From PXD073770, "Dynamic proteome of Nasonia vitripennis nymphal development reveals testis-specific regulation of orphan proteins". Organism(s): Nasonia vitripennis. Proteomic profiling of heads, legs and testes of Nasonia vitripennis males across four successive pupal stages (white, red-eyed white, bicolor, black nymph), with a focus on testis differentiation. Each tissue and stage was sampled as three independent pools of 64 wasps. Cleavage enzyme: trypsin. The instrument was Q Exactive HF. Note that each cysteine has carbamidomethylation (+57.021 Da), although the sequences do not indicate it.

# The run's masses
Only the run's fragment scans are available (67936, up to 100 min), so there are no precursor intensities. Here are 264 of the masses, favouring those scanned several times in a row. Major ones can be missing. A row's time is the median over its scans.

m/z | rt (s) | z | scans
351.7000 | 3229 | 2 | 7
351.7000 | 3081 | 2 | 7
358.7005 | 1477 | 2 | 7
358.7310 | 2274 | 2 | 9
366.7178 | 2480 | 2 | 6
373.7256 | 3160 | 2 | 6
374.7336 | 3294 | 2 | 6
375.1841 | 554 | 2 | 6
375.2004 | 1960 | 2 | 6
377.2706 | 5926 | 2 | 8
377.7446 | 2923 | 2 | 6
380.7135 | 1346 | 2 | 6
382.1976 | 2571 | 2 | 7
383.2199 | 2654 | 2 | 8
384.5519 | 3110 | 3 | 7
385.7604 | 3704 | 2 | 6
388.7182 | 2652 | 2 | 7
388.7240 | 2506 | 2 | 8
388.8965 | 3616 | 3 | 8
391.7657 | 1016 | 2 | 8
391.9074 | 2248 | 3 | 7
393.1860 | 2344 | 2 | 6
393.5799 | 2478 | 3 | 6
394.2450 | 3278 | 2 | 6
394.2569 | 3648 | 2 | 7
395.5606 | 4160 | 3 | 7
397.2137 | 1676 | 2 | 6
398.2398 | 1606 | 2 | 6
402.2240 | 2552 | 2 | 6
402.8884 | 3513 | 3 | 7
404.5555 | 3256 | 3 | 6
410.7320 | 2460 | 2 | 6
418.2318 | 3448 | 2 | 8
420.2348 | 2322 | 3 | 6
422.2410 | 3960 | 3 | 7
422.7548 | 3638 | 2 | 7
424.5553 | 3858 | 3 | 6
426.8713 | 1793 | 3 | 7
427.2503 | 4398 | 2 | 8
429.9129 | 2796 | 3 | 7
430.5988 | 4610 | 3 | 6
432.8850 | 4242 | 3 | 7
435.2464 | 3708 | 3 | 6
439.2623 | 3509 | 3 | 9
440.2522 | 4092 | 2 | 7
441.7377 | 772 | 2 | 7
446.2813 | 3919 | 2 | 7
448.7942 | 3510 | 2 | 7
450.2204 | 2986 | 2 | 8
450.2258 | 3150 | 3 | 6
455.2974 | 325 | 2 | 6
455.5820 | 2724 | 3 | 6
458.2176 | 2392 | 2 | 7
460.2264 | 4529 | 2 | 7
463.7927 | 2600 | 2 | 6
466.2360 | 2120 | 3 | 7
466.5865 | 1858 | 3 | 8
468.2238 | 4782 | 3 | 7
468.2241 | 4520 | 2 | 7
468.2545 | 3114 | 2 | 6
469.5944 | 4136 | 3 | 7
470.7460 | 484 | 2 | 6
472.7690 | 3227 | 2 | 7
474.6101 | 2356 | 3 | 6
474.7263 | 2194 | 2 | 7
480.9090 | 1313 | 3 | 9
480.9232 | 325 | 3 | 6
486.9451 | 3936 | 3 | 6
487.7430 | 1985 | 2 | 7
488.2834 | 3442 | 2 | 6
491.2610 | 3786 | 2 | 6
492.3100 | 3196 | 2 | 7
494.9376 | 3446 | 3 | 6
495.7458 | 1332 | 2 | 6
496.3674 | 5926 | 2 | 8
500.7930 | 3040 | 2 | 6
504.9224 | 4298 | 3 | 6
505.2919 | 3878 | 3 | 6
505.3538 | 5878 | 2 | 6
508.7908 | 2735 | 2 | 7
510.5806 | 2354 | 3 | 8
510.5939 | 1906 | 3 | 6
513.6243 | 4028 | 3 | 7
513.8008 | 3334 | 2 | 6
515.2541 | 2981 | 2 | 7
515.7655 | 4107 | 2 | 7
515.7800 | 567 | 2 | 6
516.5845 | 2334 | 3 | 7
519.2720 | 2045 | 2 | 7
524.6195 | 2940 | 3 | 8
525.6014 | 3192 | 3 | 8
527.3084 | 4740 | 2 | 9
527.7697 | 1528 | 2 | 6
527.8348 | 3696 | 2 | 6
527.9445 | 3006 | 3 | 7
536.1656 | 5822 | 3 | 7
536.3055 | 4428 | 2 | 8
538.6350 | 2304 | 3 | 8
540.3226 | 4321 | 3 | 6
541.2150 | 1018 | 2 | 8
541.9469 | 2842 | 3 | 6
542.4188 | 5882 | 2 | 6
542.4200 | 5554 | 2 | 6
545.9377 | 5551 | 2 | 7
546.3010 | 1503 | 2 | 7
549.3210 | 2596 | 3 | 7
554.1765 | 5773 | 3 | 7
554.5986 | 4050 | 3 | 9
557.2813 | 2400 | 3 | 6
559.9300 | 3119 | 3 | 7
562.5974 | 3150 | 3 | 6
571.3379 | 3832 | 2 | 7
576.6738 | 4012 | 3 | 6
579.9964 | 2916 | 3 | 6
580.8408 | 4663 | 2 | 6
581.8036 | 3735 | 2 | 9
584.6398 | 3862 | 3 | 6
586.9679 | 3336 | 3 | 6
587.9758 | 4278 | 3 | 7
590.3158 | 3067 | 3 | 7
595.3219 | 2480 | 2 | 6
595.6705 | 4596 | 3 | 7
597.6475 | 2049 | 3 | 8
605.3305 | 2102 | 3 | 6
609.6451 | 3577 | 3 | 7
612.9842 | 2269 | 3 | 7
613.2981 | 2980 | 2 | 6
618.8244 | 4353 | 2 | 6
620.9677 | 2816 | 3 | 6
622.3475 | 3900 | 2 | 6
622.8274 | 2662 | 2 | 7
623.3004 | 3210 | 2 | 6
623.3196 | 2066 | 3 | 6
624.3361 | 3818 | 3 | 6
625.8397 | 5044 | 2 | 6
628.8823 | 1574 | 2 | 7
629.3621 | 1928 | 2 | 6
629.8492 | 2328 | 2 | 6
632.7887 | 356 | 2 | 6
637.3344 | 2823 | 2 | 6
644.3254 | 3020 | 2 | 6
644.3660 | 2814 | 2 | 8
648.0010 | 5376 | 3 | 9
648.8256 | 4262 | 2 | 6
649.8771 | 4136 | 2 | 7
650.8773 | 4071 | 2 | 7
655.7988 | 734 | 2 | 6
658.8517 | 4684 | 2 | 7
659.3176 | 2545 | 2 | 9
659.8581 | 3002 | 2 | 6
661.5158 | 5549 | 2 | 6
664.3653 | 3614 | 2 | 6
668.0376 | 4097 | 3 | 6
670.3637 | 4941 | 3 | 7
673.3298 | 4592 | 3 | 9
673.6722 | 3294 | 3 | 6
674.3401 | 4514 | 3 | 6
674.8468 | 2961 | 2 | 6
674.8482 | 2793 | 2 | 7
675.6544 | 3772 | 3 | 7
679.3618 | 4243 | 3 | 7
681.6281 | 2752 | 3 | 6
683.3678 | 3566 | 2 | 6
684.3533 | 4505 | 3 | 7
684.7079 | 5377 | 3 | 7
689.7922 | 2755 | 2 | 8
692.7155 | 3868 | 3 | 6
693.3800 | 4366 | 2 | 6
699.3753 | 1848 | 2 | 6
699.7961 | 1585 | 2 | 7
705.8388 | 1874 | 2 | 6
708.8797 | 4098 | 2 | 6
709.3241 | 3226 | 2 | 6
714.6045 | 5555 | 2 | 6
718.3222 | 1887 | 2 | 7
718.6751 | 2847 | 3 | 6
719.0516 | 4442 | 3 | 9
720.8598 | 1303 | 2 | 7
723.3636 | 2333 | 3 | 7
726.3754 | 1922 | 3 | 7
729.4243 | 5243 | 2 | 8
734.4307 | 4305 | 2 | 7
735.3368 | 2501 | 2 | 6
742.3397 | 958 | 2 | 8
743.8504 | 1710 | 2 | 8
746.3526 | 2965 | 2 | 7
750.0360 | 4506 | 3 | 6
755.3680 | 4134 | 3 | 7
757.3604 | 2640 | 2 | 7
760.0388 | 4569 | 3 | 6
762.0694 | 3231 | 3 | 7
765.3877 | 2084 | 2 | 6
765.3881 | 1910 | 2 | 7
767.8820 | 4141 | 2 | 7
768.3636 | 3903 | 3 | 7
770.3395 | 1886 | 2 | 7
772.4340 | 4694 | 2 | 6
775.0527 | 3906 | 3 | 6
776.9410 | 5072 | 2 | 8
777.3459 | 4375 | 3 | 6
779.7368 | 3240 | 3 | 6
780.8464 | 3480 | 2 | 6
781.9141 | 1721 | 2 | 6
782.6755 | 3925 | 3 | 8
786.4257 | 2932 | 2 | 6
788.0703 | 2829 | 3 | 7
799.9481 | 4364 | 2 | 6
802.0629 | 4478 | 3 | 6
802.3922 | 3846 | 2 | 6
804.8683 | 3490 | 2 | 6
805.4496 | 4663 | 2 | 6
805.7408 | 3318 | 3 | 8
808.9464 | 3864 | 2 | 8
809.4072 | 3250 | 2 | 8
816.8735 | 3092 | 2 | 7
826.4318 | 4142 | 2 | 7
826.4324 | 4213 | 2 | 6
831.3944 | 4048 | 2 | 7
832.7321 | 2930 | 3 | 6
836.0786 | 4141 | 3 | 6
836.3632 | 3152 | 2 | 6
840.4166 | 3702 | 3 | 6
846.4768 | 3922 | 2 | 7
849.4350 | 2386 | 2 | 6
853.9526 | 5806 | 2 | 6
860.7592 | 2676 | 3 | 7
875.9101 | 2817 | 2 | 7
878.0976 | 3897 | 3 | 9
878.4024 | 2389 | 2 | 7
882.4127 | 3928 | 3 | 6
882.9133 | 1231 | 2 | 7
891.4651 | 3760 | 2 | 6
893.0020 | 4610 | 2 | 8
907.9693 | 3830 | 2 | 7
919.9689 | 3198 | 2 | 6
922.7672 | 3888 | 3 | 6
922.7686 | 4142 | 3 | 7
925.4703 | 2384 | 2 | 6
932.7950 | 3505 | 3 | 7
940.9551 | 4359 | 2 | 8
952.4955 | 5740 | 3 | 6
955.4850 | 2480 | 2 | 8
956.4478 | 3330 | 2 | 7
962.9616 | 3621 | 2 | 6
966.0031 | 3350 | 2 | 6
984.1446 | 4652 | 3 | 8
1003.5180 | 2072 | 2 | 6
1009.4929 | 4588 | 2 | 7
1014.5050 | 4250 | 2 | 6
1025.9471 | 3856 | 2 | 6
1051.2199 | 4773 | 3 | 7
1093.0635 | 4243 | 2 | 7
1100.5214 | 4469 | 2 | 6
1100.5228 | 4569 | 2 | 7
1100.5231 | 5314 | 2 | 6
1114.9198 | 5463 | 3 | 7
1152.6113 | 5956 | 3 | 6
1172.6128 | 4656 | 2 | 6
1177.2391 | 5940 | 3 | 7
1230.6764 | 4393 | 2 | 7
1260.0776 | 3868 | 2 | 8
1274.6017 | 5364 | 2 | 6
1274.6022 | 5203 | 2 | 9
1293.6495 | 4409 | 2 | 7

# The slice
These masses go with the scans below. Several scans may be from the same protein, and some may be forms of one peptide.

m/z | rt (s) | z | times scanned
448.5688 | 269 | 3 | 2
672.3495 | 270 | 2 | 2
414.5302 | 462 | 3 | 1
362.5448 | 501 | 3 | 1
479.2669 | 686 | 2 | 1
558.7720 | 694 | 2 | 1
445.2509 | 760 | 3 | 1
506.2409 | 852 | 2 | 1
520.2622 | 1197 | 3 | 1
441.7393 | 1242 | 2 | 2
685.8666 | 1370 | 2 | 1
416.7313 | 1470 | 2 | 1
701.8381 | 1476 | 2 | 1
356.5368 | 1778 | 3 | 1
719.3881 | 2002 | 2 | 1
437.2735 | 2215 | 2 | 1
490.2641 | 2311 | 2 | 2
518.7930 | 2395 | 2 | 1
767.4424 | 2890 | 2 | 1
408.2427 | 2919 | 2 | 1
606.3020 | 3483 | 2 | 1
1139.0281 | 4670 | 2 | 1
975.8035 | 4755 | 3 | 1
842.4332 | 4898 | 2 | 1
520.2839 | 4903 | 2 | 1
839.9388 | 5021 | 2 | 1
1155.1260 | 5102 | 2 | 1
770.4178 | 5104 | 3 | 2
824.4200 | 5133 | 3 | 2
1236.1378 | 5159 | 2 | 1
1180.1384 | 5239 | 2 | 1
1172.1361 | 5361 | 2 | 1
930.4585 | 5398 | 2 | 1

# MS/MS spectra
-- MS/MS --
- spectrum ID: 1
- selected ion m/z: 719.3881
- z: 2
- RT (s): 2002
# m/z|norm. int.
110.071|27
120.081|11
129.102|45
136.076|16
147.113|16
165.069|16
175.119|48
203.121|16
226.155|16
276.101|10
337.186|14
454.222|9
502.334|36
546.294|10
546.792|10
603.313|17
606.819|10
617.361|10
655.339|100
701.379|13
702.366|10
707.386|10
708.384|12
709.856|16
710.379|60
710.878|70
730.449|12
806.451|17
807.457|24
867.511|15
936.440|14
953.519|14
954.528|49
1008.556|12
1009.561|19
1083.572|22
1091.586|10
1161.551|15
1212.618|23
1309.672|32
Ion assignments: {"110.071": "H immonium", "175.119": "y(1)", "226.155": "b(2)", "337.186": "b(3)-H2O", "502.334": "y(4)", "606.819": "y(10)++", "617.361": "y(5)", "655.339": "y(11)++", "710.379": "parent-H2O++", "710.878": "parent-NH3++", "730.449": "y(6)", "867.511": "y(7)", "936.440": "b(8)", "954.528": "y(8)", "1083.572": "y(9)", "1212.618": "y(10)", "1309.672": "y(11)"}
Leading candidate: KPEESHLDTLLR
Chance of being right: 0.99
Protein: Aminopeptidase (A0A7M7H8G4)

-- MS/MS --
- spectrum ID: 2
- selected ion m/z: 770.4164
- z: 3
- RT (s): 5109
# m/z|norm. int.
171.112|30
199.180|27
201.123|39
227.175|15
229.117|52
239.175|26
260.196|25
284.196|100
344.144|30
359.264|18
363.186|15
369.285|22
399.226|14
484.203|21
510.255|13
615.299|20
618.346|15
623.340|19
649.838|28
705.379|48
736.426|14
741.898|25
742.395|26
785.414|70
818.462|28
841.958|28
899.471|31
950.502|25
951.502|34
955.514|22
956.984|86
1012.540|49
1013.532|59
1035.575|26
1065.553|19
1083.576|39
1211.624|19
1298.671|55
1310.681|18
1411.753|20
Ion assignments: {"171.112": "b(2)", "199.180": "internal-LL-CO", "201.123": "internal-LS", "227.175": "internal-LL", "260.196": "y(2)", "284.196": "b(3)", "344.144": "internal-LDD", "359.264": "y(3)", "399.226": "internal-GLLD", "618.346": "y(6)", "649.838": "y(13)++", "705.379": "y(7)", "741.898": "y(15)++", "742.395": "y(15)++ isotope", "785.414": "y(16)++", "818.462": "y(8)", "841.958": "y(17)++", "899.471": "y(18)++", "955.514": "y(9)", "956.984": "y(19)++", "1012.540": "y(10)", "1013.532": "y(20)++", "1083.576": "y(11)", "1211.624": "y(12)", "1298.671": "y(13)", "1411.753": "y(14)"}
Leading candidate: LGLLDDLSALSQAGHISSGDVLK
Chance of being right: 0.99
Protein: Aminopeptidase (A0A7M7H8G4)
Another precursor seems to contribute: VEFQDALILFSEK [z=2] - b(2) 229.117, y(3) 363.186, y(4) 510.255, y(5) 623.340, y(6) 736.426, y(9) 1035.575

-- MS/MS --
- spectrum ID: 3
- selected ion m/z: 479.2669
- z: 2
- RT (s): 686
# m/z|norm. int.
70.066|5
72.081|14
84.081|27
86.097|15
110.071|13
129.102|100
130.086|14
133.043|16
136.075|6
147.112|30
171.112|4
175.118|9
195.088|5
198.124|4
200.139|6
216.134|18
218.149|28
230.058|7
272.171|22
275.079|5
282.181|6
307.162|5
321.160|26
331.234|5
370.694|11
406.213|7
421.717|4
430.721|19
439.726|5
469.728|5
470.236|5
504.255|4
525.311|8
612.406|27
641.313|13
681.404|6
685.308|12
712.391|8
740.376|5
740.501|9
Ion assignments: {"72.081": "V immonium", "84.081": "K-NH3 immonium", "110.071": "H immonium", "129.102": "y(1)-H2O", "130.086": "y(1)-NH3", "147.112": "y(1)", "200.139": "y(2)-H2O", "218.149": "y(2)", "321.160": "b(5)++", "370.694": "b(6)++", "406.213": "b(7)++", "504.255": "b(4)", "525.311": "y(5)", "641.313": "b(5)", "712.391": "a(6)", "740.376": "b(6)"}
Leading candidate: RFEAHVAK
Chance of being right: 0.99
Protein: Aminopeptidase (A0A7M7H8G4)

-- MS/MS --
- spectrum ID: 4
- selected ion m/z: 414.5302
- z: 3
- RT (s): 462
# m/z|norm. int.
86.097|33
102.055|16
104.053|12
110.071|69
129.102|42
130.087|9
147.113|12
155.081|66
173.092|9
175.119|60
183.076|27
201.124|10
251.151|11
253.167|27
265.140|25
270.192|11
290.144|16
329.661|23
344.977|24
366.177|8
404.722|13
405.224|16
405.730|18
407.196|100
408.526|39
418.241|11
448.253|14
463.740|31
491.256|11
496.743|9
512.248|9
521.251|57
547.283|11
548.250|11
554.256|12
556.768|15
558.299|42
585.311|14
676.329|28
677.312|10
Ion assignments: {"86.097": "L/I immonium", "102.055": "a(1)", "110.071": "H immonium", "173.092": "a(2)", "175.119": "y(1)", "183.076": "b(2)-H2O", "251.151": "internal-LH", "265.140": "y(4)-H2O++", "290.144": "y(2)", "329.661": "y(5)-H2O++", "366.177": "internal-DLH", "407.196": "y(6)++", "408.526": "parent-H2O+++", "418.241": "y(3)", "463.740": "y(7)++", "512.248": "y(8)-H2O++", "521.251": "y(8)++", "547.283": "y(4)", "548.250": "b(5)-H2O", "556.768": "y(9)++", "676.329": "y(5)"}
Leading candidate: EADLHEEKDR
Chance of being right: 0.99
Protein: Aminopeptidase (A0A7M7H8G4)

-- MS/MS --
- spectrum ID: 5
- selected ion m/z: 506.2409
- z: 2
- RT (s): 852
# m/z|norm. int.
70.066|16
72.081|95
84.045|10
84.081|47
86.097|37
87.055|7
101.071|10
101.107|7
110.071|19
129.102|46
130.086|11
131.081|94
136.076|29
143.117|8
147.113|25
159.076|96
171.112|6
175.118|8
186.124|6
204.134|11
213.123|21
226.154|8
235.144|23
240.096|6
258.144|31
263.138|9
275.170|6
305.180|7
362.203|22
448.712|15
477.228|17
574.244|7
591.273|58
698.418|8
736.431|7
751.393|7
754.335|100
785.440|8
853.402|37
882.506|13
Ion assignments: {"72.081": "V immonium", "84.081": "K-NH3 immonium", "87.055": "N immonium", "101.107": "K immonium", "129.102": "y(1)-H2O", "130.086": "y(1)-NH3", "131.081": "a(2)", "136.076": "Y immonium", "143.117": "internal-AV-CO", "147.113": "y(1)", "159.076": "b(2)", "171.112": "internal-AV", "186.124": "y(2)-H2O", "204.134": "y(2)", "235.144": "internal-VY-CO", "258.144": "b(3)", "263.138": "internal-VY", "305.180": "y(3)", "362.203": "y(4)", "477.228": "y(5)", "574.244": "y(6)-NH3", "591.273": "y(6)", "754.335": "y(7)", "853.402": "y(8)"}
Leading candidate: SAVYNDGTGK
Chance of being right: 0.99
Protein: Aminopeptidase (A0A7M7H8G4)

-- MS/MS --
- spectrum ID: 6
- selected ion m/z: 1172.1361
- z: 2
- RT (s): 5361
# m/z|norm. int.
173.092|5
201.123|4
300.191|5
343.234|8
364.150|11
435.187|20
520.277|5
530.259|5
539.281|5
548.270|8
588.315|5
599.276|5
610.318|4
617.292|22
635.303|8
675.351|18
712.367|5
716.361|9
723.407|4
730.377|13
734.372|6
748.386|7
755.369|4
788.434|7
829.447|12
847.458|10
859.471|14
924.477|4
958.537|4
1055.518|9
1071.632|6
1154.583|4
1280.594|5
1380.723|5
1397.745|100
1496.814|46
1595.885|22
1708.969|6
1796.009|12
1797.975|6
Ion assignments: {"173.092": "b(2)", "201.123": "internal-IS", "300.191": "internal-SLV", "343.234": "y(3)", "364.150": "internal-TFD", "435.187": "b(4)", "520.277": "a(5)", "530.259": "b(5)-H2O", "539.281": "internal-PNDLV", "548.270": "b(5)", "588.315": "y(5)", "610.318": "internal-PNDLVA", "617.292": "b(6)-H2O", "635.303": "b(6)", "675.351": "y(6)", "730.377": "b(7)-H2O", "748.386": "b(7)", "788.434": "y(7)", "829.447": "b(8)-H2O", "847.458": "b(8)", "859.471": "y(8)", "958.537": "y(9)", "1071.632": "y(10)", "1380.723": "y(13)-NH3", "1397.745": "y(13)", "1496.814": "y(14)", "1595.885": "y(15)", "1708.969": "y(16)", "1796.009": "y(17)"}
Leading candidate: ATFDISLVVPNDLVALSNMPVK
Chance of being right: 0.99
Protein: Aminopeptidase (A0A7M7H8G4)

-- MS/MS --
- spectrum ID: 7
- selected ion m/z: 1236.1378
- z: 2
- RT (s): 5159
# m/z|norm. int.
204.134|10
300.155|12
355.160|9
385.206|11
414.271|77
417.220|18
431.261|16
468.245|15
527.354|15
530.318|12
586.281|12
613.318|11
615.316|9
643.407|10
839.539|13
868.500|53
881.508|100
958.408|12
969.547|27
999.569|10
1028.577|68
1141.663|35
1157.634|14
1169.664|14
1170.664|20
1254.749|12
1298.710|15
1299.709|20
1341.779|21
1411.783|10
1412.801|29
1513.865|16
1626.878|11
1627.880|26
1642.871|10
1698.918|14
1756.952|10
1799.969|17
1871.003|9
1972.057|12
Ion assignments: {"204.134": "y(2)", "300.155": "b(3)", "355.160": "internal-PEQ", "414.271": "y(4)", "468.245": "internal-PEQL", "527.354": "y(5)", "586.281": "b(6)", "881.508": "y(8)", "958.408": "b(9)", "1028.577": "y(9)", "1141.663": "y(10)", "1254.749": "y(11)", "1341.779": "y(12)", "1412.801": "y(13)", "1513.865": "y(14)", "1756.952": "y(16)"}
Leading candidate: DIATNAENETASIIFPEQLPLGK
Chance of being right: 0.99
Protein: Aminopeptidase (A0A7M7H8G4)
Another precursor seems to contribute: LAEALTATASQLESLTPQLINAGR [z=2] - b(4) 385.206, y(4) 417.220, y(8) 868.500, y(9) 969.547, y(11) 1169.664, y(12) 1298.710, y(13) 1411.783, y(15) 1626.878

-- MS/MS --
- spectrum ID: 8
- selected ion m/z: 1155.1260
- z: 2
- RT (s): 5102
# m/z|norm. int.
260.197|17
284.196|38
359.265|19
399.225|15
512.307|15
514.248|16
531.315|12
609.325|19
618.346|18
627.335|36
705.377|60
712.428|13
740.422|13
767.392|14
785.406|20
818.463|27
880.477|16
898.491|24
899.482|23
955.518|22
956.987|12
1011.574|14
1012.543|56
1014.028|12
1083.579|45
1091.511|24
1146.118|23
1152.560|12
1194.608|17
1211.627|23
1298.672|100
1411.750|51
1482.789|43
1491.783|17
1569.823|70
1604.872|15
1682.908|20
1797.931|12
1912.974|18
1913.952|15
The same neutral mass as scan 2, in a different charge state and at about the same time. Recurring here: that scan's y(8), y(9), y(10), y(11), y(12), y(13), y(14) and y(19)++.
Ion assignments: {"260.197": "y(2)", "284.196": "b(3)", "359.265": "y(3)", "399.225": "internal-GLLD", "512.307": "b(5)", "531.315": "y(5)", "609.325": "b(6)-H2O", "618.346": "y(6)", "627.335": "b(6)", "705.377": "y(7)", "712.428": "a(7)", "740.422": "b(7)", "818.463": "y(8)", "880.477": "b(9)-H2O", "898.491": "b(9)", "955.518": "y(9)", "956.987": "y(19)++", "1011.574": "b(10)", "1012.543": "y(10)", "1083.579": "y(11)", "1146.118": "parent-H2O++", "1194.608": "y(12)-NH3", "1211.627": "y(12)", "1298.672": "y(13)", "1411.750": "y(14)", "1482.789": "y(15)", "1491.783": "b(15)", "1569.823": "y(16)", "1604.872": "b(16)", "1682.908": "y(17)", "1797.931": "y(18)", "1912.974": "y(19)"}
Leading candidate: LGLLDDLSALSQAGHISSGDVLK
Chance of being right: 0.99
Protein: Aminopeptidase (A0A7M7H8G4)

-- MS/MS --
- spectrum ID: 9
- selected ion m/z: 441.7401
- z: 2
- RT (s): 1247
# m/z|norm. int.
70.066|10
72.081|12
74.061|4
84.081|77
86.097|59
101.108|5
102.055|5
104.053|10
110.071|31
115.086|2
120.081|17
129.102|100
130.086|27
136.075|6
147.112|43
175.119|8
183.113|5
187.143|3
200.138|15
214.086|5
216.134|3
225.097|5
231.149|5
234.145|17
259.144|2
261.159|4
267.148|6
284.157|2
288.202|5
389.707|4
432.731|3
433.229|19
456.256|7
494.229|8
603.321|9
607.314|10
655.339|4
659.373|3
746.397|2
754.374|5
Ion assignments: {"84.081": "K-NH3 immonium", "86.097": "L/I immonium", "101.108": "a(1)", "102.055": "E immonium", "104.053": "M immonium", "120.081": "F immonium", "129.102": "y(1)-H2O", "130.086": "y(1)-NH3", "147.112": "y(1)", "216.134": "y(2)-H2O", "234.145": "y(2)", "259.144": "b(2)-NH3", "261.159": "internal-FI", "432.731": "parent-H2O++", "433.229": "parent-NH3++", "494.229": "y(4)", "607.314": "y(5)", "754.374": "y(6)"}
Leading candidate: KFIMESK
Chance of being right: 0.99
Protein: Aminopeptidase (A0A7M7H8G4)

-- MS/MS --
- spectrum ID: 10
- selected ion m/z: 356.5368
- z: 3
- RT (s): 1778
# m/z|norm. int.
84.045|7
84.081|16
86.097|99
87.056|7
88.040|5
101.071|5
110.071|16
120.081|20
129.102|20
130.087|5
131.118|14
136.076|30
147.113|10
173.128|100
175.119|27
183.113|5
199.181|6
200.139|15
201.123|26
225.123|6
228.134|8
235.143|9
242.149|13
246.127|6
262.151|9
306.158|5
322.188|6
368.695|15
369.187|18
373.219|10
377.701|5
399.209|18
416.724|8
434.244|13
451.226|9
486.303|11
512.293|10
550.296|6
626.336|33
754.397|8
Ion assignments: {"84.045": "Q-NH3 immonium", "86.097": "L/I immonium", "87.056": "N immonium", "101.071": "Q immonium", "110.071": "H immonium", "173.128": "a(2)", "175.119": "y(1)", "183.113": "b(2)-H2O", "200.139": "internal-NI-CO", "201.123": "b(2)", "228.134": "internal-NI", "242.149": "internal-LQ", "262.151": "y(2)", "368.695": "y(6)-H2O++", "369.187": "y(6)-NH3++", "377.701": "y(6)++", "399.209": "y(3)", "434.244": "y(7)++", "512.293": "y(4)", "626.336": "y(5)", "754.397": "y(6)"}
Leading candidate: SLLQNIHSR
Chance of being right: 0.99
Protein: Aminopeptidase (A0A7M7H8G4)

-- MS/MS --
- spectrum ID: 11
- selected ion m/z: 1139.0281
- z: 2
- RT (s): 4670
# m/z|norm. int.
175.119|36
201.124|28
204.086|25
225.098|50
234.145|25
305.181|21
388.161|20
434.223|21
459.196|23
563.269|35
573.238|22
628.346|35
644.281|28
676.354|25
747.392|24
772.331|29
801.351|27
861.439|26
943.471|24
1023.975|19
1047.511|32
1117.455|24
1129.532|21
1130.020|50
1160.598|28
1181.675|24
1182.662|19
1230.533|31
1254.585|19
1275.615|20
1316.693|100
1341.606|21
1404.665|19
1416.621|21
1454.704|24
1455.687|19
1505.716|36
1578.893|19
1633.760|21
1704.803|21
Ion assignments: {"225.098": "b(2)", "234.145": "y(2)", "305.181": "y(3)", "388.161": "b(3)", "434.223": "y(4)", "459.196": "b(4)", "563.269": "y(5)", "573.238": "b(5)", "644.281": "b(6)", "676.354": "y(6)", "747.392": "y(7)", "772.331": "b(7)", "801.351": "b(14)++", "861.439": "y(8)", "1047.511": "y(9)", "1117.455": "b(10)", "1130.020": "parent-H2O++", "1160.598": "y(10)", "1230.533": "b(11)", "1275.615": "y(11)", "1404.665": "y(12)", "1416.621": "b(12)", "1505.716": "y(13)", "1633.760": "y(14)", "1704.803": "y(15)"}
Leading candidate: HSYANAQTEDLWNALEEASK
Chance of being right: 0.99
Protein: Aminopeptidase (A0A7M7H8G4)

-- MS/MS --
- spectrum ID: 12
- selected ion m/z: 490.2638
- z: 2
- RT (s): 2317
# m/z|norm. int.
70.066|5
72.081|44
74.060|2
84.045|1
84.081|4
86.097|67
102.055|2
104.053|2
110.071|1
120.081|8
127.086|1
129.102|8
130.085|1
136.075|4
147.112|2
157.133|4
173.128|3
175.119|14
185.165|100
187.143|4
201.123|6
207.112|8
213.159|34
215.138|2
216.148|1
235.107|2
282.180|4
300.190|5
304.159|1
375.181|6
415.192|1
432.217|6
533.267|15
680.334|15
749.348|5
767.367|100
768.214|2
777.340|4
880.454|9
Ion assignments: {"72.081": "V immonium", "74.060": "T immonium", "84.045": "E-H2O immonium", "86.097": "L/I immonium", "102.055": "E immonium", "120.081": "F immonium", "173.128": "internal-LS-CO", "175.119": "y(1)", "185.165": "a(2)", "201.123": "internal-LS", "207.112": "internal-SF-CO", "213.159": "b(2)", "235.107": "internal-SF", "282.180": "b(3)-H2O", "300.190": "b(3)", "304.159": "y(2)", "375.181": "y(6)-H2O++", "415.192": "y(3)-NH3", "432.217": "y(3)", "533.267": "y(4)", "680.334": "y(5)", "767.367": "y(6)", "880.454": "y(7)"}
Leading candidate: VLSFTQER
Chance of being right: 0.99
Protein: Aminopeptidase (A0A7M7H8G4)

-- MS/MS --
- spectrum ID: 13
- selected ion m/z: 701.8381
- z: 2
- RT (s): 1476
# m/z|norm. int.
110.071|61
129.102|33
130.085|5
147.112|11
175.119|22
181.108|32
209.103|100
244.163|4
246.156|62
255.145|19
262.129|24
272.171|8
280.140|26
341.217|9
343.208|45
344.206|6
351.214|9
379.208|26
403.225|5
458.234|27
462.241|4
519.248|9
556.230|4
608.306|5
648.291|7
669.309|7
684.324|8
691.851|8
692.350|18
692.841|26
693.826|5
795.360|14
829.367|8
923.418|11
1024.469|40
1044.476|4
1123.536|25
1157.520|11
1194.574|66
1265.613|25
Ion assignments: {"110.071": "H immonium", "175.119": "y(1)", "181.108": "a(2)", "209.103": "b(2)", "246.156": "y(2)", "262.129": "b(3)-H2O", "280.140": "b(3)", "351.214": "a(4)", "379.208": "b(4)", "462.241": "b(5)-H2O", "519.248": "y(5)", "648.291": "y(6)", "795.360": "y(7)", "923.418": "y(8)", "1024.469": "y(9)", "1123.536": "y(10)", "1157.520": "b(11)", "1194.574": "y(11)", "1265.613": "y(12)"}
Leading candidate: HAAVTQFEASDAR
Chance of being right: 0.99
Protein: Aminopeptidase (A0A7M7H8G4)

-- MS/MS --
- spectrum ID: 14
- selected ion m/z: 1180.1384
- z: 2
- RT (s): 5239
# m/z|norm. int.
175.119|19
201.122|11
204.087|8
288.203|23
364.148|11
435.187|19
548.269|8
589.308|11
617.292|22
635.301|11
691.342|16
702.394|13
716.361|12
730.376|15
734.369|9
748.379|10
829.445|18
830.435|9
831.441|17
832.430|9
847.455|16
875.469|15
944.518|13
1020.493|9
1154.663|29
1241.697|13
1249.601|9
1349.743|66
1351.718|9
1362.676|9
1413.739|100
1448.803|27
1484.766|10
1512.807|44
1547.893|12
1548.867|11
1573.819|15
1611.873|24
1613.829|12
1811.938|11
Against scan 6, this peptide measures about 16.00 Da heavier. The peaks in common include that scan's b(4), b(5), b(6), b(7) and b(8). Moved by the same mass: scan 6's y(6) to 691.342, y(8) to 875.469, y(13) to 1413.739, y(14) to 1512.807, y(15) to 1611.873.
Ion assignments: {"201.122": "internal-IS", "364.148": "internal-TFD", "435.187": "b(4)", "548.269": "b(5)", "617.292": "b(6)-H2O", "635.301": "b(6)", "691.342": "y(6)", "730.376": "b(7)-H2O", "748.379": "b(7)", "829.445": "b(8)-H2O", "847.455": "b(8)", "875.469": "y(8)", "1349.743": "y(13)-CH4SO", "1413.739": "y(13)", "1448.803": "y(14)-CH4SO", "1512.807": "y(14)", "1611.873": "y(15)"}
Leading candidate: ATFDISLVVPNDLVALSNM(+15.99)PVK
Chance of being right: 0.90
Protein: Aminopeptidase (A0A7M7H8G4)

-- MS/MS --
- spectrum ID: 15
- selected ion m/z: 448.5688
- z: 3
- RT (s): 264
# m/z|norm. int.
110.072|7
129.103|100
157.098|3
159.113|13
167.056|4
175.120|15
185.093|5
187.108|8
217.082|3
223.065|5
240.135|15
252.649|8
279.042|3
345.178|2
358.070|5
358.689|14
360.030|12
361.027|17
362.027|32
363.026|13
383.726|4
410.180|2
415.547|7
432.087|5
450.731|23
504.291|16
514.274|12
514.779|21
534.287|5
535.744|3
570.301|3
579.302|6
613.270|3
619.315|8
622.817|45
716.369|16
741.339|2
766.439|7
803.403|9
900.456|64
Ion assignments: {"157.098": "internal-PS-CO", "159.113": "a(2)", "175.120": "y(1)", "185.093": "internal-PS", "187.108": "b(2)", "217.082": "internal-SE", "252.649": "y(4)++", "345.178": "internal-SEK", "358.689": "y(6)++", "415.547": "y(11)+++", "450.731": "y(8)++", "504.291": "y(4)", "514.779": "y(9)++", "570.301": "y(10)-H2O++", "579.302": "y(10)++", "619.315": "y(5)", "622.817": "y(11)++", "716.369": "y(6)", "803.403": "y(7)", "900.456": "y(8)"}
Leading candidate: VSEKPSPDSNKR
Chance of being right: 0.99
Protein: Aminopeptidase (A0A7M7H8G4)

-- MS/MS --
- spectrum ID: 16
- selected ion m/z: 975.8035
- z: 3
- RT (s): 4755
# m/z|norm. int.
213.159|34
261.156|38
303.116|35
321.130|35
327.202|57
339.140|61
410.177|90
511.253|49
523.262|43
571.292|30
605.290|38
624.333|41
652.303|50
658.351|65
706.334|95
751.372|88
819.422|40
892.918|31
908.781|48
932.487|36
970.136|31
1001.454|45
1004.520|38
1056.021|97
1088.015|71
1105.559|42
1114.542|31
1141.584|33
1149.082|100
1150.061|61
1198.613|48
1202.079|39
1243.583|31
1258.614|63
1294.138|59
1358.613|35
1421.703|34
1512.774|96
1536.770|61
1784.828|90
Ion assignments: {"261.156": "y(2)", "321.130": "b(3)-H2O", "339.140": "b(3)", "410.177": "b(4)", "511.253": "y(4)", "523.262": "b(5)", "571.292": "b(11)++", "624.333": "y(5)", "652.303": "b(6)", "751.372": "b(7)", "892.918": "y(15)++", "908.781": "y(24)+++", "970.136": "parent-NH3+++", "1001.454": "y(8)", "1004.520": "b(10)", "1088.015": "y(19)++", "1114.542": "y(9)", "1141.584": "b(11)", "1202.079": "y(21)++", "1243.583": "y(10)", "1258.614": "y(22)++", "1294.138": "y(23)++", "1358.613": "y(11)", "1784.828": "y(15)"}
Leading candidate: NSHAIEVPVGHPSEIDEIFDDISYNK
Chance of being right: 0.99
Protein: Aminopeptidase (A0A7M7H8G4)

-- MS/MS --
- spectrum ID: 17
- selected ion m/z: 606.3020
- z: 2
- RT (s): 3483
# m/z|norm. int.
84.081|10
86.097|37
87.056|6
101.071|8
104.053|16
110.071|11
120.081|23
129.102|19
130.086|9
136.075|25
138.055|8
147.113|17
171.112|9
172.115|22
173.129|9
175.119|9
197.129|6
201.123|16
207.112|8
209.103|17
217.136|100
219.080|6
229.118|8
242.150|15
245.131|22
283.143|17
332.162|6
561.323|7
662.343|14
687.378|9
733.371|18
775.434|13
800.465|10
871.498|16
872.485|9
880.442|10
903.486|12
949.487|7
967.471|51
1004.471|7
Ion assignments: {"84.081": "K-NH3 immonium", "86.097": "L/I immonium", "104.053": "M immonium", "120.081": "F immonium", "129.102": "y(1)-H2O", "130.086": "y(1)-NH3", "147.113": "y(1)", "173.129": "internal-IS-CO", "201.123": "internal-IS", "217.136": "a(2)", "245.131": "b(2)", "332.162": "b(3)", "561.323": "y(5)", "733.371": "y(7)", "880.442": "y(8)", "967.471": "y(9)"}
Leading candidate: MISFGDEATIK
Chance of being right: 0.99
Protein: Aminopeptidase (A0A7M7H8G4)
Another precursor seems to contribute: LGAVAIQAAIER [z=2] - b(2) 171.112, y(1) 175.119, b(3) 242.150, y(6) 687.378, y(7) 800.465, y(8) 871.498

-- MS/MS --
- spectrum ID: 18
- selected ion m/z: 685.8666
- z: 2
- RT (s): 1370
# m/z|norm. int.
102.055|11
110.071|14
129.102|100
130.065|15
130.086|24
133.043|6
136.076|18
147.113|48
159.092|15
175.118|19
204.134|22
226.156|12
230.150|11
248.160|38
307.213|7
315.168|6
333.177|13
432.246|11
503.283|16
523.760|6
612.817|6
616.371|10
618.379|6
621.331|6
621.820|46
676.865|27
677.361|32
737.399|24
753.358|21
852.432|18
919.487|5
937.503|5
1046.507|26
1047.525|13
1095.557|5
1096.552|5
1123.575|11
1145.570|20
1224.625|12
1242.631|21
Ion assignments: {"110.071": "H immonium", "129.102": "y(1)-H2O", "130.086": "y(1)-NH3", "147.113": "y(1)", "159.092": "W immonium", "226.156": "b(2)", "230.150": "y(2)-H2O", "248.160": "y(2)", "307.213": "b(3)-H2O", "523.760": "y(9)++", "612.817": "b(11)++", "618.379": "b(6)", "621.820": "y(11)++", "676.865": "parent-H2O++", "677.361": "parent-NH3++", "753.358": "y(6)", "852.432": "y(7)", "919.487": "b(9)-H2O", "937.503": "b(9)", "1046.507": "y(9)", "1123.575": "b(10)", "1145.570": "y(10)", "1224.625": "b(11)", "1242.631": "y(11)"}
Leading candidate: KPVGHVMSTWTK
Chance of being right: 0.99
Protein: Aminopeptidase (A0A7M7H8G4)

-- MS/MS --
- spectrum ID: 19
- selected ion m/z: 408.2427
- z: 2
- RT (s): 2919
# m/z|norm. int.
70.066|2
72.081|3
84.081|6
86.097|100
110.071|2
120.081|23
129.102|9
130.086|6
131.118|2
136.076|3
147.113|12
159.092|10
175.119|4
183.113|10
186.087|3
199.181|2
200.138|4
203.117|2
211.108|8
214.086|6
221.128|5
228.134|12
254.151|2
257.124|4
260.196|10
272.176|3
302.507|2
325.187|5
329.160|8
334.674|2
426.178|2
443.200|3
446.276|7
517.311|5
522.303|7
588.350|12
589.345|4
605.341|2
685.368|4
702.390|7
Ion assignments: {"84.081": "K-NH3 immonium", "86.097": "L/I immonium", "129.102": "y(1)-H2O", "130.086": "y(1)-NH3", "147.113": "y(1)", "159.092": "W immonium", "186.087": "internal-NA", "200.138": "a(2)", "211.108": "b(2)-NH3", "228.134": "b(2)", "257.124": "internal-NAA", "260.196": "y(2)", "329.160": "internal-AAW", "443.200": "internal-NAAW", "446.276": "y(3)", "517.311": "y(4)", "588.350": "y(5)", "685.368": "y(6)-NH3", "702.390": "y(6)"}
Leading candidate: LNAAWLK
Chance of being right: 0.99
Protein: Aminopeptidase (A0A7M7H8G4)

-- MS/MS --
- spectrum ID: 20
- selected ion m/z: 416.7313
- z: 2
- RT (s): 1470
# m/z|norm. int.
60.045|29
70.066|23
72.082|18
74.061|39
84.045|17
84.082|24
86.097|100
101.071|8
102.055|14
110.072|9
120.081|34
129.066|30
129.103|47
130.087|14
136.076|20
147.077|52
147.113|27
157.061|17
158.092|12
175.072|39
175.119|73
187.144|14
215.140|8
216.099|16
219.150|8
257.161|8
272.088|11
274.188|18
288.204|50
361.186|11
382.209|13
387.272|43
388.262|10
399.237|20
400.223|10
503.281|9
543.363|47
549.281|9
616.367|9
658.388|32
Ion assignments: {"60.045": "a(1)", "72.082": "V immonium", "86.097": "L/I immonium", "147.077": "a(2)", "157.061": "b(2)-H2O", "158.092": "y(1)-NH3", "175.072": "b(2)", "175.119": "y(1)", "257.161": "y(2)-NH3", "272.088": "b(3)-H2O", "274.188": "y(2)", "387.272": "y(3)", "543.363": "y(5)", "658.388": "y(6)"}
Leading candidate: SSDGVLVR
Chance of being right: 0.99
Protein: Aminopeptidase (A0A7M7H8G4)

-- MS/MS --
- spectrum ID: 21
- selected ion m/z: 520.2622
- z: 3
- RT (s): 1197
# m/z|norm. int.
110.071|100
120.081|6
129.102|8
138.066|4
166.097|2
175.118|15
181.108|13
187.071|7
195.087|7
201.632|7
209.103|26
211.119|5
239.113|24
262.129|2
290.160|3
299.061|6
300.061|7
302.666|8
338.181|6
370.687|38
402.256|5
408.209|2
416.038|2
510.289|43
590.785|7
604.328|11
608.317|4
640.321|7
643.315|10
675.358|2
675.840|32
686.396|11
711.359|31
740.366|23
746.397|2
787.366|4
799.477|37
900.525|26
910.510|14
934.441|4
Compared with scan 13, the neutral mass is about 156.10 Da heavier. Recurring here: that scan's b(2) and y(1). Moved by the same mass: scan 13's y(2) to 402.256 (y(3) here), y(5) to 675.358 (y(6) here).
Ion assignments: {"110.071": "H immonium", "120.081": "F immonium", "175.118": "y(1)", "181.108": "a(2)", "187.071": "internal-DA", "201.632": "y(3)++", "209.103": "b(2)", "262.129": "b(3)-H2O", "302.666": "y(5)++", "338.181": "y(6)++", "402.256": "y(3)", "590.785": "y(10)++", "608.317": "b(6)", "640.321": "y(11)++", "675.358": "y(6)", "675.840": "y(12)++", "711.359": "y(13)++", "787.366": "y(7)-NH3", "934.441": "y(8)-NH3"}
Leading candidate: HAAVTQFEASDARR
Chance of being right: 0.99
Protein: Aminopeptidase (A0A7M7H8G4)

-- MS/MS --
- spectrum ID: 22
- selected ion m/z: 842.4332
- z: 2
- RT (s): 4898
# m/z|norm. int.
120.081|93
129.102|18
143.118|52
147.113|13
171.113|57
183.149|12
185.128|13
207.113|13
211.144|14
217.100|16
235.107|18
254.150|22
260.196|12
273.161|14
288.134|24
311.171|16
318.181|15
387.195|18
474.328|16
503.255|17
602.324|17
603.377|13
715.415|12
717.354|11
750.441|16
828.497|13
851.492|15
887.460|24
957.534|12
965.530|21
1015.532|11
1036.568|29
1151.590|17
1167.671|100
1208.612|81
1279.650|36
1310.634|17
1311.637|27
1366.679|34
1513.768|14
Ion assignments: {"120.081": "F immonium", "129.102": "y(1)-H2O", "143.118": "a(2)", "147.113": "y(1)", "171.113": "b(2)", "207.113": "internal-FS-CO", "235.107": "internal-FS", "260.196": "y(2)", "318.181": "b(3)", "474.328": "y(4)", "750.441": "y(6)", "851.492": "y(7)", "965.530": "y(8)", "1036.568": "y(9)", "1151.590": "y(10)", "1208.612": "y(11)", "1279.650": "y(12)", "1366.679": "y(13)"}
Leading candidate: AVFSAGDANTFETLLK
Chance of being right: 0.99
Protein: Aminopeptidase (A0A7M7H8G4)
Another precursor seems to contribute: AVDTEPLELLVAQER [z=2] - y(4) 503.255, y(5) 602.324, y(7) 828.497, y(8) 957.534, y(10) 1167.671

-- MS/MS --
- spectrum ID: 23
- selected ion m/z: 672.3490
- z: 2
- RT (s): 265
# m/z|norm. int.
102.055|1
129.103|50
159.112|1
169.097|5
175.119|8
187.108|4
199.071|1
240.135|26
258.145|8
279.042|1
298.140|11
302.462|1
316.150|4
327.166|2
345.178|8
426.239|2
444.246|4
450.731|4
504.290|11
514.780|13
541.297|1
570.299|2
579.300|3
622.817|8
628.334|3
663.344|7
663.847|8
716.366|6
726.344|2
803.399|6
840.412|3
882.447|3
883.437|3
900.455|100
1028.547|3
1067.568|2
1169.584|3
The same neutral mass as scan 15, at another charge and at about the same time. The peaks in common include scan 15's y(4), y(6), y(7), y(8), y(8)++, y(9)++, y(10)++ and y(11)++.
Ion assignments: {"102.055": "E immonium", "159.112": "a(2)", "169.097": "b(2)-H2O", "175.119": "y(1)", "187.108": "b(2)", "240.135": "internal-EK-H2O", "258.145": "internal-EK", "298.140": "b(3)-H2O", "316.150": "b(3)", "327.166": "internal-SEK-H2O", "345.178": "internal-SEK", "426.239": "b(4)-H2O", "444.246": "b(4)", "450.731": "y(8)++", "504.290": "y(4)", "514.780": "y(9)++", "541.297": "b(5)", "570.299": "y(10)-H2O++", "579.300": "y(10)++", "622.817": "y(11)++", "628.334": "b(6)", "663.344": "parent-H2O++", "663.847": "parent-H2O++ isotope", "716.366": "y(6)", "803.399": "y(7)", "840.412": "b(8)", "882.447": "y(8)-H2O", "883.437": "y(8)-NH3", "900.455": "y(8)", "1028.547": "y(9)", "1169.584": "b(11)"}
Leading candidate: VSEKPSPDSNKR
Chance of being right: 0.99
Protein: Aminopeptidase (A0A7M7H8G4)

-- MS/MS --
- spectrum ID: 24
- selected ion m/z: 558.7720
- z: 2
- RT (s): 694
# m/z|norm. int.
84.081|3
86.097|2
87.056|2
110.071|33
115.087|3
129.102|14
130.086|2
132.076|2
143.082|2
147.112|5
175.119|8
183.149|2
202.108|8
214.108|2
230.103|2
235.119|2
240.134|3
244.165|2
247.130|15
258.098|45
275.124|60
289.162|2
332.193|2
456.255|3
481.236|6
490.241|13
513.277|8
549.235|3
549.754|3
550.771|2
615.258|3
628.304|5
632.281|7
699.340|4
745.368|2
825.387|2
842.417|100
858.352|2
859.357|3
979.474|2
Ion assignments: {"86.097": "L/I immonium", "110.071": "H immonium", "175.119": "y(1)", "235.119": "internal-HP", "247.130": "a(2)", "275.124": "b(2)", "481.236": "y(8)-H2O++", "490.241": "y(8)++", "615.258": "y(5)-NH3", "632.281": "y(5)", "745.368": "y(6)", "825.387": "y(7)-NH3", "842.417": "y(7)", "979.474": "y(8)"}
Leading candidate: HHPIPCAER
Chance of being right: 0.99
Protein: Aminopeptidase (A0A7M7H8G4)

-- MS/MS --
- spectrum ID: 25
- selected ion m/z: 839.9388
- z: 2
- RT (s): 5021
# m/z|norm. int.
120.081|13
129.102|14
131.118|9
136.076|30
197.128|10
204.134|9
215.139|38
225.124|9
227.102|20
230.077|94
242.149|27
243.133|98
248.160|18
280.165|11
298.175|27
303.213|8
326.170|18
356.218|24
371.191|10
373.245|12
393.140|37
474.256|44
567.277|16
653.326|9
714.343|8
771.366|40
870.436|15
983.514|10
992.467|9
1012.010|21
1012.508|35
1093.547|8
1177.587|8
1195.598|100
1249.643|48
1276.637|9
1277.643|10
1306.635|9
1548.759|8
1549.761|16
Ion assignments: {"120.081": "F immonium", "129.102": "y(1)-H2O", "204.134": "y(2)", "215.139": "a(2)", "225.124": "b(2)-H2O", "242.149": "internal-LQ", "243.133": "b(2)", "326.170": "internal-PDL", "356.218": "b(3)", "371.191": "internal-ELQ", "567.277": "y(5)", "653.326": "y(12)-H2O++", "714.343": "y(6)", "771.366": "y(7)", "870.436": "y(8)", "983.514": "y(9)", "1177.587": "y(11)-H2O", "1195.598": "y(11)", "1306.635": "y(12)-NH3", "1548.759": "y(14)-NH3"}
Leading candidate: IELQPDLVGFTFDGK
Chance of being right: 0.99
Protein: Aminopeptidase (A0A7M7H8G4)

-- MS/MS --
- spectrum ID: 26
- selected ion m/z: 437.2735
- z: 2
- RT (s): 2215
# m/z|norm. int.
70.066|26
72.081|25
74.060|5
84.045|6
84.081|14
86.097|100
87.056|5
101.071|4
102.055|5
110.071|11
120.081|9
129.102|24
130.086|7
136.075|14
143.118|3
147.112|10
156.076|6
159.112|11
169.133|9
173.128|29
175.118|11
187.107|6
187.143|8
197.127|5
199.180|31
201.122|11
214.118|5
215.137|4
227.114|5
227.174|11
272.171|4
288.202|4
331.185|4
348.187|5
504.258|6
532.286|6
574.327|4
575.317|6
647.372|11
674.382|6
Ion assignments: {"74.060": "T immonium", "84.081": "K-NH3 immonium", "86.097": "L/I immonium", "129.102": "y(1)-H2O", "130.086": "y(1)-NH3", "147.112": "y(1)", "199.180": "a(2)", "227.174": "b(2)", "647.372": "y(7)"}
Leading candidate: ILSALGATK
Chance of being right: 0.90
Protein: Aminopeptidase (A0A7M7H8G4)

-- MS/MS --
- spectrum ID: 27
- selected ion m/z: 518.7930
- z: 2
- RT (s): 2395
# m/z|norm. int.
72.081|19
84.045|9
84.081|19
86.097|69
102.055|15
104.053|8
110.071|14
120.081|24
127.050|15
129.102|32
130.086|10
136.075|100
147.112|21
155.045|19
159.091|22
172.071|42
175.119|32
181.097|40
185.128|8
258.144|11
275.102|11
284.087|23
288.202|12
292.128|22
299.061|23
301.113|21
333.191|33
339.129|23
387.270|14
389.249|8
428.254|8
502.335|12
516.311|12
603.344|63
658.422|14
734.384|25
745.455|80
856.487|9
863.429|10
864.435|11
Ion assignments: {"72.081": "V immonium", "84.045": "Q-NH3 immonium", "86.097": "L/I immonium", "136.075": "Y immonium", "175.119": "y(1)", "275.102": "b(2)-NH3", "292.128": "b(2)", "389.249": "y(3)", "428.254": "y(8)-H2O++", "502.335": "y(4)", "658.422": "y(6)", "745.455": "y(7)", "856.487": "y(8)-NH3"}
Leading candidate: YQSGVLLTR
Chance of being right: 0.99
Protein: Aminopeptidase (A0A7M7H8G4)
Another precursor seems to contribute: GNEMSEVLR [z=2] - b(2) 172.071, y(2) 288.202, b(3) 301.113, y(3) 387.270, y(4) 516.311, y(5) 603.344, y(6) 734.384, y(7) 863.429

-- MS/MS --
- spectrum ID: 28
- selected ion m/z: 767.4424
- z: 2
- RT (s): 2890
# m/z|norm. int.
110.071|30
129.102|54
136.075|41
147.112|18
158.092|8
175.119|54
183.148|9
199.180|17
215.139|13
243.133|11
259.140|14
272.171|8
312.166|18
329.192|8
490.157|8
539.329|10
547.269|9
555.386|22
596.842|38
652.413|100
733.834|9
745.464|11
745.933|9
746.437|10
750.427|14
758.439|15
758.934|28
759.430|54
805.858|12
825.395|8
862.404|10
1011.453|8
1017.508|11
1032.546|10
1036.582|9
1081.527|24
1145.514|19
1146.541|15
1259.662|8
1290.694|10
Ion assignments: {"136.075": "Y immonium", "158.092": "y(1)-NH3", "175.119": "y(1)", "199.180": "a(2)", "259.140": "y(2)-NH3", "596.842": "y(10)++", "758.439": "parent-H2O++", "758.934": "parent-NH3++", "1032.546": "b(9)", "1036.582": "y(9)"}
Leading candidate: LIDRYQSGVLLTR
Chance of being right: 0.90
Protein: Aminopeptidase (A0A7M7H8G4)

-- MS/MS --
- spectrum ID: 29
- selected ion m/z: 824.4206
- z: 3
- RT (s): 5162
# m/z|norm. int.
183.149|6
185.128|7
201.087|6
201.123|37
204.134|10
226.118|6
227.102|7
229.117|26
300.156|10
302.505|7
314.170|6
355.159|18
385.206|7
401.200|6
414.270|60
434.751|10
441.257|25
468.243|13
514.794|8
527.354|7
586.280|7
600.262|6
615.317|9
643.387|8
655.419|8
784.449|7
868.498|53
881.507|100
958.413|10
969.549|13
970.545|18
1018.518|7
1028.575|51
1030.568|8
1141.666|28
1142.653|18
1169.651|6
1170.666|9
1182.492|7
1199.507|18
Same neutral mass as scan 7, at another charge and at about the same time. The peaks in common include scan 7's b(6), b(9), y(2), y(4), y(5), y(8), y(9) and y(10).
Ion assignments: {"185.128": "internal-IA", "201.087": "internal-AE", "201.123": "a(2)", "204.134": "y(2)", "227.102": "internal-PE", "229.117": "b(2)", "300.156": "b(3)", "355.159": "internal-PEQ", "401.200": "b(4)", "414.270": "y(4)", "441.257": "y(8)++", "468.243": "internal-PEQL", "514.794": "y(9)++", "527.354": "y(5)", "586.280": "b(6)", "655.419": "y(6)", "784.449": "y(7)", "881.507": "y(8)", "958.413": "b(9)", "1028.575": "y(9)", "1141.666": "y(10)", "1199.507": "b(12)-H2O"}
Leading candidate: DIATNAENETASIIFPEQLPLGK
Chance of being right: 0.90
Protein: Aminopeptidase (A0A7M7H8G4)

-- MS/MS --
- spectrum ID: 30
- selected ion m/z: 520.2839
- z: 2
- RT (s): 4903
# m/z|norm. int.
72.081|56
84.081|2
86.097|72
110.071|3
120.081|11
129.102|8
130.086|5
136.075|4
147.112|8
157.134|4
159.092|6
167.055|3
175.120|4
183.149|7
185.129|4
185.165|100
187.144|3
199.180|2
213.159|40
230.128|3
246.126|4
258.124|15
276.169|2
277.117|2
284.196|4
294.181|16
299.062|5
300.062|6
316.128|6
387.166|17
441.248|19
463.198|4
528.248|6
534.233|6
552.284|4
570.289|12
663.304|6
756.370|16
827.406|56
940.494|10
Ion assignments: {"72.081": "V immonium", "84.081": "K-NH3 immonium", "86.097": "L/I immonium", "120.081": "F immonium", "129.102": "y(1)-H2O", "130.086": "y(1)-NH3", "147.112": "y(1)", "157.134": "internal-LA-CO", "159.092": "W immonium", "185.129": "internal-LA", "185.165": "a(2)", "213.159": "b(2)", "230.128": "internal-AW-CO", "258.124": "internal-AW", "276.169": "y(2)-H2O", "277.117": "internal-EF", "284.196": "b(3)", "294.181": "y(2)", "316.128": "internal-WE", "387.166": "internal-AWE", "441.248": "y(3)", "463.198": "internal-WEF", "534.233": "internal-AWEF", "552.284": "y(4)-H2O", "570.289": "y(4)", "756.370": "y(5)", "827.406": "y(6)", "940.494": "y(7)"}
Leading candidate: VLAWEFFK
Chance of being right: 0.99
Protein: Aminopeptidase (A0A7M7H8G4)

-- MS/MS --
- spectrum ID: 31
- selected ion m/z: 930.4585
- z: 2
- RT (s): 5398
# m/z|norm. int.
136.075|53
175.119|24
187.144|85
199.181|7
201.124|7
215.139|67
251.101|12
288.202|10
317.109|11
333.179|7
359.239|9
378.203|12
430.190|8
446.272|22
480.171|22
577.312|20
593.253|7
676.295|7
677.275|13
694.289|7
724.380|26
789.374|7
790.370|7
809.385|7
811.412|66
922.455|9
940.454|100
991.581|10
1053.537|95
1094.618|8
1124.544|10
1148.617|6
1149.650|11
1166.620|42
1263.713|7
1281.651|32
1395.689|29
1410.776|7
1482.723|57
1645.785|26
Ion assignments: {"136.075": "Y immonium", "175.119": "y(1)", "187.144": "a(2)", "215.139": "b(2)", "251.101": "internal-YS", "288.202": "y(2)", "317.109": "internal-SND", "359.239": "y(3)", "378.203": "b(3)", "430.190": "internal-SNDL", "446.272": "y(4)", "480.171": "internal-YSND", "577.312": "y(5)", "676.295": "b(6)-H2O", "677.275": "b(6)-NH3", "724.380": "y(6)", "789.374": "b(7)-H2O", "811.412": "y(7)", "940.454": "y(8)", "1053.537": "y(9)", "1148.617": "y(10)-H2O", "1166.620": "y(10)", "1281.651": "y(11)", "1395.689": "y(12)", "1482.723": "y(13)", "1645.785": "y(14)"}
Leading candidate: TLYSNDLLESFMSAIR
Chance of being right: 0.90
Protein: Aminopeptidase (A0A7M7H8G4)

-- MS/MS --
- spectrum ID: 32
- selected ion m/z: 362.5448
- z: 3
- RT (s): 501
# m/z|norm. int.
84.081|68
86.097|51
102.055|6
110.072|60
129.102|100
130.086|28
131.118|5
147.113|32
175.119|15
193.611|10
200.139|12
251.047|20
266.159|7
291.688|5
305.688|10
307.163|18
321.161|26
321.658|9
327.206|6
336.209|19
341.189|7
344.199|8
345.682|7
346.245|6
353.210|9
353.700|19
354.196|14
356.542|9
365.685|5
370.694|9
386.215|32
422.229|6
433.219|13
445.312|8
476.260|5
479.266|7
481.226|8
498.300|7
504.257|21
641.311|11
Relative to scan 3, this peptide measures about 128.09 Da heavier. Shared peaks include that scan's b(4), b(5), b(5)++, b(6)++ and y(1). Moved by the same mass: that scan's y(2) to 346.245 (y(3) here).
Ion assignments: {"84.081": "K-NH3 immonium", "102.055": "E immonium", "110.072": "H immonium", "129.102": "y(1)-H2O", "130.086": "y(1)-NH3", "147.113": "y(1)", "291.688": "y(5)++", "321.161": "b(5)++", "327.206": "y(6)++", "346.245": "y(3)", "356.542": "parent-H2O+++", "370.694": "b(6)++", "433.219": "b(3)", "445.312": "y(4)", "476.260": "a(4)", "504.257": "b(4)", "641.311": "b(5)"}
Leading candidate: RFEAHVAKK
Chance of being right: 0.99
Protein: Aminopeptidase (A0A7M7H8G4)

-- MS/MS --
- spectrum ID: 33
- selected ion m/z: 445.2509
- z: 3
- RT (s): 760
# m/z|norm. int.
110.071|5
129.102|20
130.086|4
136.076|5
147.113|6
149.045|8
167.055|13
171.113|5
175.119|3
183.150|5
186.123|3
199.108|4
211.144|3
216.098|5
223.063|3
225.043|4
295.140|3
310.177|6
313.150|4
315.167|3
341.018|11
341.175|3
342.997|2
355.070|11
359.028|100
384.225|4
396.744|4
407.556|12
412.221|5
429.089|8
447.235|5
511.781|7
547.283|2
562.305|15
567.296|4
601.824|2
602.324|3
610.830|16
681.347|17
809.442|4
Ion assignments: {"110.071": "H immonium", "129.102": "y(1)-H2O", "130.086": "y(1)-NH3", "136.076": "Y immonium", "147.113": "y(1)", "183.150": "a(2)", "211.144": "b(2)", "295.140": "internal-PTN-H2O", "310.177": "y(2)", "313.150": "internal-PTN", "315.167": "internal-TNV", "341.175": "y(5)++", "407.556": "y(10)+++", "412.221": "internal-PTNV", "447.235": "y(3)", "511.781": "y(8)++", "562.305": "y(9)++", "601.824": "y(10)-H2O++", "602.324": "y(10)-NH3++", "610.830": "y(10)++", "681.347": "y(5)", "809.442": "y(6)"}
Leading candidate: LPTNVKPHHYK
Chance of being right: 0.99
Protein: Aminopeptidase (A0A7M7H8G4)

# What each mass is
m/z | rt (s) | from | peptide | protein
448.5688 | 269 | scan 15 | VSEKPSPDSNKR | Aminopeptidase (A0A7M7H8G4)
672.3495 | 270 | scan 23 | VSEKPSPDSNKR | Aminopeptidase (A0A7M7H8G4)
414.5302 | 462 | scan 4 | EADLHEEKDR | Aminopeptidase (A0A7M7H8G4)
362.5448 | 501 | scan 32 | RFEAHVAKK | Aminopeptidase (A0A7M7H8G4)
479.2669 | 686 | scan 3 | RFEAHVAK | Aminopeptidase (A0A7M7H8G4)
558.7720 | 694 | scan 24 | HHPIPCAER | Aminopeptidase (A0A7M7H8G4)
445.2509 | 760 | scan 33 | LPTNVKPHHYK | Aminopeptidase (A0A7M7H8G4)
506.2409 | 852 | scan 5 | SAVYNDGTGK | Aminopeptidase (A0A7M7H8G4)
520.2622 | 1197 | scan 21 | HAAVTQFEASDARR | Aminopeptidase (A0A7M7H8G4)
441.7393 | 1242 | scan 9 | KFIMESK | Aminopeptidase (A0A7M7H8G4)
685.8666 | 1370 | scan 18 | KPVGHVMSTWTK | Aminopeptidase (A0A7M7H8G4)
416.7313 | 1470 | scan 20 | SSDGVLVR | Aminopeptidase (A0A7M7H8G4)
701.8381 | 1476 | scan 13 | HAAVTQFEASDAR | Aminopeptidase (A0A7M7H8G4)
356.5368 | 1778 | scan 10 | SLLQNIHSR | Aminopeptidase (A0A7M7H8G4)
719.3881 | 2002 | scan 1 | KPEESHLDTLLR | Aminopeptidase (A0A7M7H8G4)
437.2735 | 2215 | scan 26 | ILSALGATK | Aminopeptidase (A0A7M7H8G4)
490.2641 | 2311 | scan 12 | VLSFTQER | Aminopeptidase (A0A7M7H8G4)
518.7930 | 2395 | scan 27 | YQSGVLLTR | Aminopeptidase (A0A7M7H8G4)
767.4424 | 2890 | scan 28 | LIDRYQSGVLLTR | Aminopeptidase (A0A7M7H8G4)
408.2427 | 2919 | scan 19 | LNAAWLK | Aminopeptidase (A0A7M7H8G4)
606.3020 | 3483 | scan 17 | MISFGDEATIK | Aminopeptidase (A0A7M7H8G4)
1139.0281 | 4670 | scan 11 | HSYANAQTEDLWNALEEASK | Aminopeptidase (A0A7M7H8G4)
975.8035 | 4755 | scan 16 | NSHAIEVPVGHPSEIDEIFDDISYNK | Aminopeptidase (A0A7M7H8G4)
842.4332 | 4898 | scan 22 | AVFSAGDANTFETLLK | Aminopeptidase (A0A7M7H8G4)
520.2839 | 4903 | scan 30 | VLAWEFFK | Aminopeptidase (A0A7M7H8G4)
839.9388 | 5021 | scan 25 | IELQPDLVGFTFDGK | Aminopeptidase (A0A7M7H8G4)
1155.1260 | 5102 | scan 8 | LGLLDDLSALSQAGHISSGDVLK | Aminopeptidase (A0A7M7H8G4)
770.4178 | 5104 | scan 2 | LGLLDDLSALSQAGHISSGDVLK | Aminopeptidase (A0A7M7H8G4)
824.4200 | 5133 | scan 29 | DIATNAENETASIIFPEQLPLGK | Aminopeptidase (A0A7M7H8G4)
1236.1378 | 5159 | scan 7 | DIATNAENETASIIFPEQLPLGK | Aminopeptidase (A0A7M7H8G4)
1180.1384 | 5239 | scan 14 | ATFDISLVVPNDLVALSNM(+15.99)PVK | Aminopeptidase (A0A7M7H8G4)
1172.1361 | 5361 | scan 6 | ATFDISLVVPNDLVALSNMPVK | Aminopeptidase (A0A7M7H8G4)
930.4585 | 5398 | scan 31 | TLYSNDLLESFMSAIR | Aminopeptidase (A0A7M7H8G4)

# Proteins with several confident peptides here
- Scans 1, 2, 3, 4, 5, 6, 7, 8, 9, 10, 11, 12, 13, 14, 15, 16, 17, 18, 19, 20, 21, 22, 23, 24, 25, 26, 27, 28, 29, 30, 31, 32 and 33: 29 peptides of Aminopeptidase (A0A7M7H8G4). These scans cover residues 131-156, 181-190, 196-218, 251-264, 276-297, 336-343, 491-516, 544-575, 584-603, 635-641, 668-683, 693-715, 758-766, 772-783, 790-800, 805-813, 827-842, 846-864, 901-908, 914-926, 950-958 and 969-975 of its 989 residues.